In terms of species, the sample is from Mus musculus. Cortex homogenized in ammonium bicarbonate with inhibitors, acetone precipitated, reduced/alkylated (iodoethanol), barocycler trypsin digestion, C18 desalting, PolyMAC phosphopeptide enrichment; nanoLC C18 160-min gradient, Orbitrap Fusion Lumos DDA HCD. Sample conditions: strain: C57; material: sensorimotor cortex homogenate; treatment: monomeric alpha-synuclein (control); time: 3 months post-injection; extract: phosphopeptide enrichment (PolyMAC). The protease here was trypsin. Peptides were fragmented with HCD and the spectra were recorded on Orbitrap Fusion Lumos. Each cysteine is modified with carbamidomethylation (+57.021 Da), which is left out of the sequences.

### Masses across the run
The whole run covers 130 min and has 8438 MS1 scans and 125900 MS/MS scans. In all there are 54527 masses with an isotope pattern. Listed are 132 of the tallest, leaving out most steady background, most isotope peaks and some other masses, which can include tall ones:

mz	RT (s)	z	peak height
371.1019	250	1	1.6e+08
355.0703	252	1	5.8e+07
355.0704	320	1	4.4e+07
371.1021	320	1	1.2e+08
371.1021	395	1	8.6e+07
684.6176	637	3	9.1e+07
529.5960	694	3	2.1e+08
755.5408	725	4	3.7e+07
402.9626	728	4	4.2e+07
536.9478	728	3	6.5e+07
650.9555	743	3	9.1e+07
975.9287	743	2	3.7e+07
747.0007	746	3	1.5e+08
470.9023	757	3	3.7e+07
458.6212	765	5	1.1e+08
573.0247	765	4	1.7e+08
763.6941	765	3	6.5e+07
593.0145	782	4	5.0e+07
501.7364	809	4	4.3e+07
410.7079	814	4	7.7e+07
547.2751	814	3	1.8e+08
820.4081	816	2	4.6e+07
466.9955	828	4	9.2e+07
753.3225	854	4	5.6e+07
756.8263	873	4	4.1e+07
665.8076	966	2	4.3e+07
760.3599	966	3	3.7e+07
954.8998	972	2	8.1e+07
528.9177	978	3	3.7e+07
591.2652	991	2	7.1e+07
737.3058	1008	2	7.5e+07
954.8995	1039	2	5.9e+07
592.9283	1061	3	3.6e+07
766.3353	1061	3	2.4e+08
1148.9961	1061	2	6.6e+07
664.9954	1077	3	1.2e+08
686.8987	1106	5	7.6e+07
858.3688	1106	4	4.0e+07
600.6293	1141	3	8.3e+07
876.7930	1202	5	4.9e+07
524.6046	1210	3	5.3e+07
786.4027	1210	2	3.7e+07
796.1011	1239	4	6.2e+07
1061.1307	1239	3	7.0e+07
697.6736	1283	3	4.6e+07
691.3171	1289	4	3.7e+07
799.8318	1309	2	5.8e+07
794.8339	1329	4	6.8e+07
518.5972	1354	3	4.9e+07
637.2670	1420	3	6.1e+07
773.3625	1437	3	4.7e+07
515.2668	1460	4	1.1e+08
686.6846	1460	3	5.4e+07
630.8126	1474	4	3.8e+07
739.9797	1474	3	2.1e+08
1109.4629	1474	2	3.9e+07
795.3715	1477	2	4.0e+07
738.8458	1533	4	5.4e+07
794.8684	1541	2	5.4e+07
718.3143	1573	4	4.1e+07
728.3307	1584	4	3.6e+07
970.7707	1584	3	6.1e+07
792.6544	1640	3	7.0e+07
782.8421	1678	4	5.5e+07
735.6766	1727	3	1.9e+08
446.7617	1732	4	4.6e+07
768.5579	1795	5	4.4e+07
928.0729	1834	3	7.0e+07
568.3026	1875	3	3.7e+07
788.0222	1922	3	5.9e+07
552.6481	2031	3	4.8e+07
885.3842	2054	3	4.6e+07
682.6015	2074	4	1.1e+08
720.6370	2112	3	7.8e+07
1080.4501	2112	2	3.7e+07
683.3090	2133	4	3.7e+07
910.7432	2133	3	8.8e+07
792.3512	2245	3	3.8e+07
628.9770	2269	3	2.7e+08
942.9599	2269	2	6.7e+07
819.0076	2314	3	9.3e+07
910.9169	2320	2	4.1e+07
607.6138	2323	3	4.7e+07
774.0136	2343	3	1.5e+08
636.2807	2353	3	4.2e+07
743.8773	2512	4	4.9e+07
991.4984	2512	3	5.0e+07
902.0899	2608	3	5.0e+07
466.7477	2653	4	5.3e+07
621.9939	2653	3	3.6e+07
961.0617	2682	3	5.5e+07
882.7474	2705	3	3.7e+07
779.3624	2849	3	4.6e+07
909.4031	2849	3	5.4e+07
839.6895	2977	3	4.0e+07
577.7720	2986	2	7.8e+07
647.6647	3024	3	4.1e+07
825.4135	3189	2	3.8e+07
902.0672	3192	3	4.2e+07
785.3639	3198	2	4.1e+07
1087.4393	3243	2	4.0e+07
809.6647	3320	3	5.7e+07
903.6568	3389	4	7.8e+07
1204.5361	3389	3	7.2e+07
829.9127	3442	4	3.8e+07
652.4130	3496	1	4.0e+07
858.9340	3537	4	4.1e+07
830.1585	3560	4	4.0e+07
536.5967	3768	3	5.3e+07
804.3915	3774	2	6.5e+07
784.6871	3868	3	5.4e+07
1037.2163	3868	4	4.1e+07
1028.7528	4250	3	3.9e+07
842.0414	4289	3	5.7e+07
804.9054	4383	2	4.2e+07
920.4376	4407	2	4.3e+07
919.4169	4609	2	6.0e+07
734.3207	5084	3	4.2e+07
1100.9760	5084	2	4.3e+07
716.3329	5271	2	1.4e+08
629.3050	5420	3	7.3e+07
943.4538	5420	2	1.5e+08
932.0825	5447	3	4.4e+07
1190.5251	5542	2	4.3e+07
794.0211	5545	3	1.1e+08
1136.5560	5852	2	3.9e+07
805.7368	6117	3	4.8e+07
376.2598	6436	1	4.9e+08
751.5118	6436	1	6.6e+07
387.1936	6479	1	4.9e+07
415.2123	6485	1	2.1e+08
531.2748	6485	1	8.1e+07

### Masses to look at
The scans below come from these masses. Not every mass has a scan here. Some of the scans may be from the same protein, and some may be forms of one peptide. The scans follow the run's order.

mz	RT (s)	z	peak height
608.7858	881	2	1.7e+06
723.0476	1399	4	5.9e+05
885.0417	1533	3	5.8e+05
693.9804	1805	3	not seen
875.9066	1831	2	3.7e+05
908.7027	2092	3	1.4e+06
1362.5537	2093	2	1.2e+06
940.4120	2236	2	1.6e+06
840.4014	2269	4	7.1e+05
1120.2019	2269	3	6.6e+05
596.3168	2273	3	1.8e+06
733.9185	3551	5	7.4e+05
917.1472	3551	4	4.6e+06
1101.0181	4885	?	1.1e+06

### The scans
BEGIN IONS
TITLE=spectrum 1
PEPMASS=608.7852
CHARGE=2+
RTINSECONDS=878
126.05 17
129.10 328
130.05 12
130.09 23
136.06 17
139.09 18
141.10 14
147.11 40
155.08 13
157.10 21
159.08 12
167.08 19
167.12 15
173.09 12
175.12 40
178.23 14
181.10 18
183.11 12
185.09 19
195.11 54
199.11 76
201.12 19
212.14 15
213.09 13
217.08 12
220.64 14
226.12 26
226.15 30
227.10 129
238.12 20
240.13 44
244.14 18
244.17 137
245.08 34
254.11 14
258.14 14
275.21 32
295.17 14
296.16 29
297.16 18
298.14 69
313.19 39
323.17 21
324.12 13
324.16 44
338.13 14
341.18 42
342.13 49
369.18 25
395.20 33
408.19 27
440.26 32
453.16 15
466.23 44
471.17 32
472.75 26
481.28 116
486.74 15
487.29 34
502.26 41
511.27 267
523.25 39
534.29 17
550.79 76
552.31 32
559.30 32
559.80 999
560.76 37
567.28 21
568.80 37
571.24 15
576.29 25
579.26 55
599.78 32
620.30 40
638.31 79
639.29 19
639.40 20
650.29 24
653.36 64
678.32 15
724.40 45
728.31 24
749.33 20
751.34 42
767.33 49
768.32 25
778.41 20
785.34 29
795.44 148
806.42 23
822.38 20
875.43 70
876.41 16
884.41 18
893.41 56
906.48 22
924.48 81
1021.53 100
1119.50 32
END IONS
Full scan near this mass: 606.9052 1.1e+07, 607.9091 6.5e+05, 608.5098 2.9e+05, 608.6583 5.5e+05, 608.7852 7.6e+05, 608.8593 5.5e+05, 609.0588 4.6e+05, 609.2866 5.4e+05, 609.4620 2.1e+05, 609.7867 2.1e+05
Possible peptides:
#1 PPEAATAPAS(+79.97)PK (0.99)
Protein: Neural cell adhesion molecule 1 (Ncam1, P13595)
Interpreted peaks: 147.11 [y1 +K], 244.17 [y2 +P], 579.26 [y5 +PAS(+79.97)], 650.29 [y6 +A], 751.34 [y7 +T], 822.38 [y8 +A], 893.41 [y9 +A], 1119.50 [y11 +PE], 195.11 [b2 +PP], 324.16 [b3 +E], 395.20 [b4 +A], 466.23 [b5 +A], 567.28 [b6 +T], 638.31 [b7 +A], 806.42 [b9 +PA], 129.10 [y1-H2O], 130.09 [y1-NH3], 226.15 [y2-H2O], 313.19 [y3-H3PO4], 481.28 [y5-H3PO4], 552.31 [y6-H3PO4], 653.36 [y7-H3PO4], 724.40 [y8-H3PO4], 795.44 [y9-H3PO4], 924.48 [y10-H3PO4], 1021.53 [y11-H3PO4], 511.27 [y11-H3PO4++], 620.30 [b7-H2O], 875.43 [b10-H3PO4], 167.12 [a2], 296.16 [a3], 778.41 [a9], 559.80 [precursor-H3PO4++], 599.78 [precursor-H2O++], 155.08 [internal-AT-H2O], 173.09 [internal-AT], 199.11 [internal-PE-CO], 227.10 [internal-PE], 240.13 [internal-APA], 298.14 [internal-PEA], 341.18 [internal-ATAP], 369.18 [internal-PEAA]

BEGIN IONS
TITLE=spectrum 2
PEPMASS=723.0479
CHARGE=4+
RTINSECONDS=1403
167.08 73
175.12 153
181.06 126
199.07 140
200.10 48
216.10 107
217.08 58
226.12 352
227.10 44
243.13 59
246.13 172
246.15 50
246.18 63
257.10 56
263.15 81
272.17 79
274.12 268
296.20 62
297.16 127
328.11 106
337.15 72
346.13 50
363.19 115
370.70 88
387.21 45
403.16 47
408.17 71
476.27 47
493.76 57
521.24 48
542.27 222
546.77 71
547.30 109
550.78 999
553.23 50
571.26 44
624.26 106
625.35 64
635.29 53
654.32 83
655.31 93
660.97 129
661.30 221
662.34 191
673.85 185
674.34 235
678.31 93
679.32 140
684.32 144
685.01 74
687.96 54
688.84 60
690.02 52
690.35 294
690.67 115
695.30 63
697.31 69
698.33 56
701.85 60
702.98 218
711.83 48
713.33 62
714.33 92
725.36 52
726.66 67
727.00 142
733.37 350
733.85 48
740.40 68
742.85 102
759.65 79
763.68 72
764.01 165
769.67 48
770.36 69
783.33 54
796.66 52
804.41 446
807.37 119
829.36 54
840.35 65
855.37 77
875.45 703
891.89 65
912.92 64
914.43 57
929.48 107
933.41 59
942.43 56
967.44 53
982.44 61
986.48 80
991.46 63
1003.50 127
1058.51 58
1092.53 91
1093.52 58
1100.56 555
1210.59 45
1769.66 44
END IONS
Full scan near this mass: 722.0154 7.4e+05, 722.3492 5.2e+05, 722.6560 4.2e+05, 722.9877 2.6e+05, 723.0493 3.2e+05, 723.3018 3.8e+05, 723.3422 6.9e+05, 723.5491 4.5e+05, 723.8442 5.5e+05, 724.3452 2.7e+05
Possible peptides:
#1 ICLEAGS(+79.97)PTGSGDQS(+79.97)SRGEDAEGHRR (0.30)
#2 ICLEAGS(+79.97)PTGS(+79.97)GDQSSRGEDAEGHRR (0.25)
#3 ICLEAGS(+79.97)PTGSGDQSS(+79.97)RGEDAEGHRR (0.25)
Protein: APC membrane recruitment protein 2 (Amer2, Q8CCJ4), if the peptide is right
Interpreted peaks, taking the likeliest candidate: 175.12 [y1 +R], 263.15 [y4++ +GHR], 363.19 [y6++ +AE], 840.35 [y14++], 274.12 [b2 +IC], 387.21 [b3 +L], 733.85 [y13-H3PO4++], 891.89 [y17-H3PO4++], 713.33 [b7-H3PO4], 246.13 [a2]
Another precursor seems to contribute: ESEPQAAADATEVK [z=2] - 217.08 [b2], 246.18 [y2], 476.27 [y4], 662.34 [y6], 733.37 [y7], 804.41 [y8], 875.45 [y9], 1003.50 [y10], 1100.56 [y11]

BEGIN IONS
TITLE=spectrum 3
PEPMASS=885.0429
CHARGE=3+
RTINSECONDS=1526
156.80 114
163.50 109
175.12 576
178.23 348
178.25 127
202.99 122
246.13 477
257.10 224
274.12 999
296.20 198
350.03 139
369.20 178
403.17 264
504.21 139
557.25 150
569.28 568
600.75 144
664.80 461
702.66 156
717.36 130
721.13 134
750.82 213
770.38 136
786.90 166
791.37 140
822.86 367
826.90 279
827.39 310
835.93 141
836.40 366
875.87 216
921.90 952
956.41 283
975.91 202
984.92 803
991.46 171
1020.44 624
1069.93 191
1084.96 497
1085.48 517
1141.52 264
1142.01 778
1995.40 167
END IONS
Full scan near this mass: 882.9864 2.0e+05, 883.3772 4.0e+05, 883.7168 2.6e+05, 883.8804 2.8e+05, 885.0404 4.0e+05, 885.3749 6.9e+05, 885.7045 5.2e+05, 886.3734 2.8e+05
Possible peptides:
#1 ICLEAGS(+79.97)PTGSGDQSSRGEDAEGHR (0.99)
Protein: APC membrane recruitment protein 2 (Amer2, Q8CCJ4)
Interpreted peaks: 175.12 [y1 +R], 369.20 [y3 +GH], 569.28 [y5 +AE], 557.25 [y10++], 664.80 [y12++ +QS], 750.82 [y14++ +GD], 822.86 [y16++ +GS], 921.90 [y18++ +PT], 274.12 [b2 +IC], 956.41 [y19-H3PO4++], 984.92 [y20-H3PO4++], 1020.44 [y21-H3PO4++], 1084.96 [y22-H3PO4++], 1141.52 [y23-H3PO4++], 1069.93 [b21-NH3++], 246.13 [a2], 403.17 [internal-CLE]

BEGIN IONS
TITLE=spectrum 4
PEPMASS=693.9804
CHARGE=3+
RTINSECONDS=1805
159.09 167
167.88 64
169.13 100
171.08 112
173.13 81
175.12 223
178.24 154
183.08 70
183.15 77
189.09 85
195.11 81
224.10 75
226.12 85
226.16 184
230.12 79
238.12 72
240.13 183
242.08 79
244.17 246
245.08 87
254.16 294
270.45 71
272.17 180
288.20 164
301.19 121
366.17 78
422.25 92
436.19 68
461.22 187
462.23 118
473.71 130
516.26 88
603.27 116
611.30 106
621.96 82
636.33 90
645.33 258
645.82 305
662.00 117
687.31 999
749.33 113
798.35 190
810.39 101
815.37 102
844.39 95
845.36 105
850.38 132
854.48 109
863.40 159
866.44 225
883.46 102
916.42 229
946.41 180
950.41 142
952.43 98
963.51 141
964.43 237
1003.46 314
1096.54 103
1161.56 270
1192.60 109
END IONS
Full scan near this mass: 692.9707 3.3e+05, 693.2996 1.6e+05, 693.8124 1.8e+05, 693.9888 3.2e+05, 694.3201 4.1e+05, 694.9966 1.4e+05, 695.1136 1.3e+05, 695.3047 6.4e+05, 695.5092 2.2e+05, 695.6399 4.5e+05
Possible peptides:
#1 TSTTPGRSSSKPDS(+79.97)RS(+79.97)LR (0.25)
#2 TSTTPGRSSS(+79.97)KPDSRS(+79.97)LR (0.10)
#3 TSTTPGRS(+79.97)SSKPDSRS(+79.97)LR (0.10)
#4 TSTTPGRSS(+79.97)SKPDSRS(+79.97)LR (0.10)
Protein: Microtubule-associated tumor suppressor 1 homolog (Mtus1, Q5HZI1), if the peptide is right
Interpreted peaks, taking the likeliest candidate: 175.12 [y1 +R], 288.20 [y2 +L], 611.30 [y4 +RS(+79.97)], 603.27 [y9++], 845.36 [y14++], 946.41 [y16++ +TT], 189.09 [b2 +TS], 171.08 [b2-H2O]

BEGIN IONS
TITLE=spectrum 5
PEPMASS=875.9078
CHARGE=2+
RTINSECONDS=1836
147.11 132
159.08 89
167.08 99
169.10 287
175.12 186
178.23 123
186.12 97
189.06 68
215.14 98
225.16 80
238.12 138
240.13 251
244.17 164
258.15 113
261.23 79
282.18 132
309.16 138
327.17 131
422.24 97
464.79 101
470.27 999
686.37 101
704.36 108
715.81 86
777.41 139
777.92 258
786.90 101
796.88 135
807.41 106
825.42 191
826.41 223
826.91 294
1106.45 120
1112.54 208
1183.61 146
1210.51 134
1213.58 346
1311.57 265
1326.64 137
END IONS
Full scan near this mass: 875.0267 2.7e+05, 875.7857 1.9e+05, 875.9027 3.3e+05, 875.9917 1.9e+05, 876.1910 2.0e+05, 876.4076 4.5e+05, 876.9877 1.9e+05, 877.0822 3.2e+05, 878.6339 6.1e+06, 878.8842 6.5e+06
Possible peptides:
#1 GTPALTSEAAQSS(+79.97)PPTR (0.80)
#2 GTPALTSEAAQS(+79.97)SPPTR (0.10)
Protein: Ras-associating and dilute domain-containing protein (Radil, Q69Z89)
Interpreted peaks, taking the likeliest candidate: 175.12 [y1 +R], 470.27 [y4 +PPT], 1210.51 [y11], 1311.57 [y12 +T], 796.88 [y15++ +PAL], 159.08 [b2 +GT], 327.17 [b4 +PA], 825.42 [y8-H3PO4], 1106.45 [y10-NH3], 1112.54 [y11-H3PO4], 1213.58 [y12-H3PO4], 1326.64 [y13-H3PO4], 238.12 [b3-H2O], 309.16 [b4-H2O], 422.24 [b5-H2O], 826.91 [precursor-H3PO4++], 169.10 [internal-PA], 215.14 [internal-LT], 282.18 [internal-PAL]

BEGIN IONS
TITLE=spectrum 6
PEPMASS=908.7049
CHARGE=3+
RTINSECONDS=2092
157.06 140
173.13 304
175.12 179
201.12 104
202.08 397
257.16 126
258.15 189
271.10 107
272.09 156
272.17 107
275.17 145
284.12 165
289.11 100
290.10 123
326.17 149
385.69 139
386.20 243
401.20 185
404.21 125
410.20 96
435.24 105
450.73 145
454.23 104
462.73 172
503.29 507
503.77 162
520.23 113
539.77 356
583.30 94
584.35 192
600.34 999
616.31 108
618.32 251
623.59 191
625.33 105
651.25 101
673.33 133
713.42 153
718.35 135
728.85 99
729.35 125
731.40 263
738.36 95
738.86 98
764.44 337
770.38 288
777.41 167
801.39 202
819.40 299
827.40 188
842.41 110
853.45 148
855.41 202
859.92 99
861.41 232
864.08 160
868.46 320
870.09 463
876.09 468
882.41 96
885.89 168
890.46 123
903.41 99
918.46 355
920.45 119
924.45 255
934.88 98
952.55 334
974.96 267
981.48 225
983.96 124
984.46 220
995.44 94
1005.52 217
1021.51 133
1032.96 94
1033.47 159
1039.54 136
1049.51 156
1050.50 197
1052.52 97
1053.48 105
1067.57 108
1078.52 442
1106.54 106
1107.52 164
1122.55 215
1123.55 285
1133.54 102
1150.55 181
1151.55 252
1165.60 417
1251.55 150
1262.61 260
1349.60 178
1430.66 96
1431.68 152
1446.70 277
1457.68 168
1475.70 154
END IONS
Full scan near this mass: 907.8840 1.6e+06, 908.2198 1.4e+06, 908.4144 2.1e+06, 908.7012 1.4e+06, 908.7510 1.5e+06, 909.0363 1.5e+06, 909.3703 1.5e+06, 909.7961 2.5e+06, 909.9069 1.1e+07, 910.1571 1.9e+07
Possible peptides:
#1 SNSSDAPGEESSS(+79.97)ET(+79.97)EKEIPVEQK (0.25)
#2 SNSSDAPGEESS(+79.97)SET(+79.97)EKEIPVEQK (0.15)
#3 SNSSDAPGEESS(+79.97)S(+79.97)ETEKEIPVEQK (0.15)
#4 SNSSDAPGEES(+79.97)SSET(+79.97)EKEIPVEQK (0.15)
Protein: Nucleolar RNA helicase 2 (Ddx21, Q9JIK5), if the peptide is right
Interpreted peaks, taking the likeliest candidate: 275.17 [y2 +QK], 404.21 [y3 +E], 600.34 [y5 +PV], 713.42 [y6 +I], 202.08 [b2 +SN], 289.11 [b3 +S], 257.16 [y2-H2O], 258.15 [y2-NH3], 386.20 [y3-H2O], 583.30 [y5-NH3], 952.55 [y8-H2O], 1262.61 [y10-H2O], 1032.96 [y18-H3PO4++], 271.10 [b3-H2O], 272.09 [b3-NH3], 284.12 [internal-DAP], 290.10 [internal-SSD], 326.17 [internal-PVE], 454.23 [internal-PVEQ], 1033.47 [y18-H3PO4++ M+1]

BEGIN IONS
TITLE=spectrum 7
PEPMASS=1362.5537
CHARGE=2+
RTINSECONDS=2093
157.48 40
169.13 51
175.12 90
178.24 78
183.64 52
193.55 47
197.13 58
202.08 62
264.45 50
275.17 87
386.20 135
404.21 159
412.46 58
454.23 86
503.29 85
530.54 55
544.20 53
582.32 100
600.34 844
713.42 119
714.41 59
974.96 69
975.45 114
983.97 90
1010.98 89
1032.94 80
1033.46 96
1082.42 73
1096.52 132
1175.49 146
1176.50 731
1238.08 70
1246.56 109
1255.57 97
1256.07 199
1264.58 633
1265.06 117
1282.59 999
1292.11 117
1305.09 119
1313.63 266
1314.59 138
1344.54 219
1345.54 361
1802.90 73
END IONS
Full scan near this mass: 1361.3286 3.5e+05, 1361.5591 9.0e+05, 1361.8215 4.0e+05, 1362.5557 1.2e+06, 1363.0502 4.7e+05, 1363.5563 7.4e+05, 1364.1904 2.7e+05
Possible peptides:
#1 SNSS(+79.97)DAPGEESSSET(+79.97)EKEIPVEQK (0.10)
#2 S(+79.97)NSSDAPGEESSSET(+79.97)EKEIPVEQK (0.10)
#3 S(+79.97)NSSDAPGEESSS(+79.97)ETEKEIPVEQK (0.05)
#4 SNS(+79.97)SDAPGEESSSET(+79.97)EKEIPVEQK (0.05)
Protein: Nucleolar RNA helicase 2 (Ddx21, Q9JIK5), if the peptide is right
Interpreted peaks, taking the likeliest candidate: 275.17 [y2 +QK], 404.21 [y3 +E], 503.29 [y4 +V], 600.34 [y5 +P], 713.42 [y6 +I], 202.08 [b2 +SN], 386.20 [y3-H2O], 582.32 [y5-H2O], 1032.94 [y18-H2O++], 1033.46 [y18-NH3++], 544.20 [b6-H3PO4], 454.23 [internal-PVEQ]

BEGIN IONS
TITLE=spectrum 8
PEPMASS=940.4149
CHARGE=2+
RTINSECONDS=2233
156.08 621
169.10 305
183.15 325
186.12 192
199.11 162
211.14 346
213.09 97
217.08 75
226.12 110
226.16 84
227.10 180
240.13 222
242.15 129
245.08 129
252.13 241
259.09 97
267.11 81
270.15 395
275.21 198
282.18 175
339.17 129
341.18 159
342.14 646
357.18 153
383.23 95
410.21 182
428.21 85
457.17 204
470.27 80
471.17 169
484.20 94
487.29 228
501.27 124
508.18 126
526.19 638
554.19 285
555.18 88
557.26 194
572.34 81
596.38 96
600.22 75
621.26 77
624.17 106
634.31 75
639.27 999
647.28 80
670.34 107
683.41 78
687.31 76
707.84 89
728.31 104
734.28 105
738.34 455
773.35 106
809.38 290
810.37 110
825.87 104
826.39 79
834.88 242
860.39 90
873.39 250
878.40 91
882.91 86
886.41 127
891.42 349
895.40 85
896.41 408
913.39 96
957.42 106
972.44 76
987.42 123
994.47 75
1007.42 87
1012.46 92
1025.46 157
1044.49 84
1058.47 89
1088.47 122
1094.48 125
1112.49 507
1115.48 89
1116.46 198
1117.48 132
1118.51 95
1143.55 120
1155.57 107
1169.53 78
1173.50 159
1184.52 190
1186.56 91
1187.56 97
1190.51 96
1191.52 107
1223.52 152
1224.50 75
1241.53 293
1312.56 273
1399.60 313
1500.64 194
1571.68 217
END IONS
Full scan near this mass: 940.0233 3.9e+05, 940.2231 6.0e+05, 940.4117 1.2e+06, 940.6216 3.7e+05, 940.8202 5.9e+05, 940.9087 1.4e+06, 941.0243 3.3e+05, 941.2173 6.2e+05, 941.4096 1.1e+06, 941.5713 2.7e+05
Possible peptides:
#1 LPATSAESESAVIS(+79.97)N(+0.98)GEH (0.75)
Protein: Hydroxymethylglutaryl-CoA synthase, cytoplasmic (Hmgcs1, Q8JZK9), if the peptide is right
Interpreted peaks: 156.08 [y1 +H], 342.14 [y3 +GE], 457.17 [y4 +N(+0.98)], 624.17 [y5 +S(+79.97)], 211.14 [b2 +LP], 282.18 [b3 +A], 383.23 [b4 +T], 470.27 [b5 +S], 670.34 [b7 +AE], 886.41 [b9 +SE], 1044.49 [b11 +SA], 1143.55 [b12 +V], 267.11 [y2-H2O], 526.19 [y5-H3PO4], 639.27 [y6-H3PO4], 738.34 [y7-H3PO4], 809.38 [y8-H3PO4], 896.41 [y9-H3PO4], 1025.46 [y10-H3PO4], 1112.49 [y11-H3PO4], 1241.53 [y12-H3PO4], 621.26 [y12-H3PO4++], 1312.56 [y13-H3PO4], 1399.60 [y14-H3PO4], 1500.64 [y15-H3PO4], 1571.68 [y16-H3PO4], 834.88 [y17-H3PO4++], 183.15 [a2], 891.42 [precursor-H3PO4++], 169.10 [internal-PA], 217.08 [internal-ES], 252.13 [internal-PAT-H2O], 270.15 [internal-PAT], 357.18 [internal-PATS], 428.21 [internal-PATSA], 557.26 [internal-PATSAE]

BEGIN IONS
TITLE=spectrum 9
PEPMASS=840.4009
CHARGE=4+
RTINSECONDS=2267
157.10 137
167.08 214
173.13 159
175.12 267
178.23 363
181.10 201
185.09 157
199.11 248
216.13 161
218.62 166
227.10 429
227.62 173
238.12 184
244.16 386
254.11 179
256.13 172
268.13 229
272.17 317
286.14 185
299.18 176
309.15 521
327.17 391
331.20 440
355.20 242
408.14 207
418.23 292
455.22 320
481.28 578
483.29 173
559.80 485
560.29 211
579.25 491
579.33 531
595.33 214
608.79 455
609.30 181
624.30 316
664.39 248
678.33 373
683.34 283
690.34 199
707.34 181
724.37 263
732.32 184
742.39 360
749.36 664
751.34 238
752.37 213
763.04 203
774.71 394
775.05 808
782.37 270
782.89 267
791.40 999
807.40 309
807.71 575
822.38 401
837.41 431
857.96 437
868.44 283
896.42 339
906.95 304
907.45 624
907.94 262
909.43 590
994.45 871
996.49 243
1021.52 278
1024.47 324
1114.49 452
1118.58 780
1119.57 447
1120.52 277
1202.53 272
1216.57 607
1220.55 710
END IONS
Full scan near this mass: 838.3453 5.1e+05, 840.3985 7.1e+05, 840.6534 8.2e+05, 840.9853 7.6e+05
Relative to scan 1, the neutral mass is about 2142.02 Da heavier. Recurring here: scan 1's y2, y5, y7 and y8.
Possible peptides:
#1 (-17.03)-QEAPSTKGPDPEPTQPGTVKNPPEAATAPAS(+79.97)PK (0.90)
Protein: Neural cell adhesion molecule 1 (Ncam1, P13595)
Interpreted peaks: 244.16 [y2 +PK], 579.25 [y5 +PAS(+79.97)], 751.34 [y7 +TA], 822.38 [y8 +A], 1216.57 [y12], 608.79 [y12++], 906.95 [y18++], 782.37 [b8], 994.45 [b10 +PD], 1220.55 [b12 +PE], 157.10 [y3-H3PO4++], 481.28 [y5-H3PO4], 1021.52 [y11-H3PO4], 1118.58 [y12-H3PO4], 559.80 [y12-H3PO4++], 857.96 [y18-H3PO4++], 707.34 [b7-H2O], 1202.53 [b12-H2O], 256.13 [internal-APS], 268.13 [internal-PST-H2O], 286.14 [internal-PST], 309.15 [internal-NPP], 327.17 [internal-PTQ], 355.20 [internal-PGTV], 483.29 [internal-PGTVK], 907.45 [y18++ M+1]

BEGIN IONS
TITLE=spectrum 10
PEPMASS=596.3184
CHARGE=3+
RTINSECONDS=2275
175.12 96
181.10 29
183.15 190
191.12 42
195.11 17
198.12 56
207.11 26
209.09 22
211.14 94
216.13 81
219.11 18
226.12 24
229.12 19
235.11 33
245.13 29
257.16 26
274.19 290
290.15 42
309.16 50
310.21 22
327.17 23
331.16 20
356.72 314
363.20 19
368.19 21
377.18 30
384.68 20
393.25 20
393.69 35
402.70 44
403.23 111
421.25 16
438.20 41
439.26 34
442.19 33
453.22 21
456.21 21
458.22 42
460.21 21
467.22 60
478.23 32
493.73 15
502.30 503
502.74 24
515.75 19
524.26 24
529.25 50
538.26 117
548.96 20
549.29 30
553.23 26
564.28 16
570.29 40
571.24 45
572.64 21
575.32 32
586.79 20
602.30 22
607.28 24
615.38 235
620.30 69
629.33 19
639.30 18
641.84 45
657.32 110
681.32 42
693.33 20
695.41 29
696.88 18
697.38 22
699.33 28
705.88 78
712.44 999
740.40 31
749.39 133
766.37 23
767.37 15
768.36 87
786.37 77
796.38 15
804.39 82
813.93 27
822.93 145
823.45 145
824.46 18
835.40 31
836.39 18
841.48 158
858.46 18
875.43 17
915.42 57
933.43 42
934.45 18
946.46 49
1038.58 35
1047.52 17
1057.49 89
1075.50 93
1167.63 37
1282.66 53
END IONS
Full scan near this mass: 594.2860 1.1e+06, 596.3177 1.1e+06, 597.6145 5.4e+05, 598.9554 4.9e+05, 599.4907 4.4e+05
Possible peptides:
#1 AAFSKDES(-18.01)KEPIVEVR (0.85)
Protein: Neural cell adhesion molecule 1 (Ncam1, P13595)
Interpreted peaks: 175.12 [y1 +R], 274.19 [y2 +V], 403.23 [y3 +E], 502.30 [y4 +V], 615.38 [y5 +I], 712.44 [y6 +P], 356.72 [y6++], 841.48 [y7 +E], 421.25 [y7++], 1167.63 [y10 +ES(-18.01)K], 1282.66 [y11 +D], 641.84 [y11++], 705.88 [y12++ +K], 749.39 [y13++ +S], 822.93 [y14++ +F], 548.96 [y14+++], 858.46 [y15++ +A], 572.64 [y15+++], 290.15 [b3 +AAF], 377.18 [b4 +S], 620.30 [b6 +KD], 946.46 [b9 +ES(-18.01)K], 1075.50 [b10 +E], 538.26 [b10++], 586.79 [b11++ +P], 257.16 [y2-NH3], 695.41 [y6-NH3], 575.32 [y10-H2O++], 696.88 [y12-H2O++], 740.40 [y13-H2O++], 813.93 [y14-H2O++], 602.30 [b6-H2O], 1057.49 [b10-H2O], 529.25 [b10-H2O++], 183.15 [internal-PI-CO], 191.12 [internal-AF-CO], 198.12 [internal-S(-18.01)K], 207.11 [internal-FS-CO], 211.14 [internal-PI], 216.13 [internal-SK], 219.11 [internal-AF], 229.12 [internal-VE], 235.11 [internal-FS], 309.16 [internal-ES(-18.01)K-H2O], 310.21 [internal-PIV], 327.17 [internal-ES(-18.01)K], 331.16 [internal-SKD], 363.20 [internal-FSK], 439.26 [internal-EPIV], 442.19 [internal-KDES(-18.01)], 456.21 [internal-ES(-18.01)KE], 478.23 [internal-FSKD], 549.29 [y14+++ M+1], 697.38 [y12-H2O++ M+1]

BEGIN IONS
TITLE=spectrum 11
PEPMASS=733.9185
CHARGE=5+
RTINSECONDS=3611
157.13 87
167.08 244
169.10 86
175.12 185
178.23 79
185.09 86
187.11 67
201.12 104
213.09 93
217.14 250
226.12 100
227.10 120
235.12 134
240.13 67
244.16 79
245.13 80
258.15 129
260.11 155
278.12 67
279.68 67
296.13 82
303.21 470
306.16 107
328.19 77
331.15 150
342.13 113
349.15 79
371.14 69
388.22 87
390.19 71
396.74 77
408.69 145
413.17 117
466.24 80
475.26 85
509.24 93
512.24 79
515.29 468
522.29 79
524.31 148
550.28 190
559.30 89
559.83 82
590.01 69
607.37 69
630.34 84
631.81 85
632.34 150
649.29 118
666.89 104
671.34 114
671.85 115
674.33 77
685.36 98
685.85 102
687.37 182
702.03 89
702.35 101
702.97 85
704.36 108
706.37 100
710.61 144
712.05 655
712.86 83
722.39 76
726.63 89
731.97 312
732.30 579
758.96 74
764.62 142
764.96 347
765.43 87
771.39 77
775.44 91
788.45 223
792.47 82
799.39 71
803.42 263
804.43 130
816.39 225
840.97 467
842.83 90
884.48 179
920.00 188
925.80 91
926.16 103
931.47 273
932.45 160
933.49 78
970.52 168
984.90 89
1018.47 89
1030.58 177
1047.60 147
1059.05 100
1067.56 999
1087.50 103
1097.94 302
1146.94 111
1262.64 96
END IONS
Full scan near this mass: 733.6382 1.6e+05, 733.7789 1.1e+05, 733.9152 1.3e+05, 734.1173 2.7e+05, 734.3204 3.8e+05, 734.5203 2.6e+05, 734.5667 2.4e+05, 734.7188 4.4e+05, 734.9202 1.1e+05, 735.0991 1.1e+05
Possible peptides:
#1 MLPHAPGVQMQAIPEDAVHEDS(+79.97)GDEDGEDPDKR (0.90)
Protein: Histone deacetylase 2 (Hdac2, P70288)
Interpreted peaks: 175.12 [y1 +R], 303.21 [y2 +K], 515.29 [y4 +PD], 258.15 [y4++], 816.39 [y7 +GED], 408.69 [y7++], 764.62 [y20+++], 245.13 [b2 +ML], 550.28 [b5 +PHA], 704.36 [b7 +PG], 803.42 [b8 +V], 931.47 [b9 +Q], 466.24 [b9++], 217.14 [a2], 522.29 [a5], 226.12 [internal-APG], 306.16 [internal-PHA], 331.15 [internal-MQA], 342.13 [internal-PED], 413.17 [internal-PEDA], 512.24 [internal-PEDAV], 649.29 [internal-PEDAVH], 764.96 [y20+++ M+1]

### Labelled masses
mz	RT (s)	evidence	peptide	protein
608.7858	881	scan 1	PPEAATAPAS(+79.97)PK	Ncam1
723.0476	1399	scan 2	ICLEAGS(+79.97)PTGSGDQS(+79.97)SRGEDAEGHRR (only a guess)	Amer2, if the peptide is right
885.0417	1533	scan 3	ICLEAGS(+79.97)PTGSGDQSSRGEDAEGHR	Amer2
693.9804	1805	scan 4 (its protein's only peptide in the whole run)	TSTTPGRSSSKPDS(+79.97)RS(+79.97)LR (only a guess)	Mtus1, if the peptide is right (rests on one peptide)
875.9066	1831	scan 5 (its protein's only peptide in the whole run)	GTPALTSEAAQSS(+79.97)PPTR (site uncertain)	Radil (rests on one peptide)
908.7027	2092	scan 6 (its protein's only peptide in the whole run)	SNSSDAPGEESSS(+79.97)ET(+79.97)EKEIPVEQK (only a guess)	Ddx21, if the peptide is right (rests on one peptide)
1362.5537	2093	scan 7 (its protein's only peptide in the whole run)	SNSS(+79.97)DAPGEESSSET(+79.97)EKEIPVEQK (only a guess)	Ddx21, if the peptide is right (rests on one peptide)
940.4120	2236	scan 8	LPATSAESESAVIS(+79.97)N(+0.98)GEH (uncertain)	Hmgcs1, if the peptide is right
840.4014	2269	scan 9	(-17.03)-QEAPSTKGPDPEPTQPGTVKNPPEAATAPAS(+79.97)PK	Ncam1
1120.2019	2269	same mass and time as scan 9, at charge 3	(-17.03)-QEAPSTKGPDPEPTQPGTVKNPPEAATAPAS(+79.97)PK	Ncam1
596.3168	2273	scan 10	AAFSKDES(-18.01)KEPIVEVR	Ncam1
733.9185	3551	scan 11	MLPHAPGVQMQAIPEDAVHEDS(+79.97)GDEDGEDPDKR	Hdac2
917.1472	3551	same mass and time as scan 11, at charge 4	MLPHAPGVQMQAIPEDAVHEDS(+79.97)GDEDGEDPDKR	Hdac2
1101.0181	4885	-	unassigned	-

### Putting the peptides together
- Scans 1, 9 and 10: 3 peptides of Neural cell adhesion molecule 1 (Ncam1, P13595). These scans cover residues 767-782 and 975-1007 of its 1115 residues.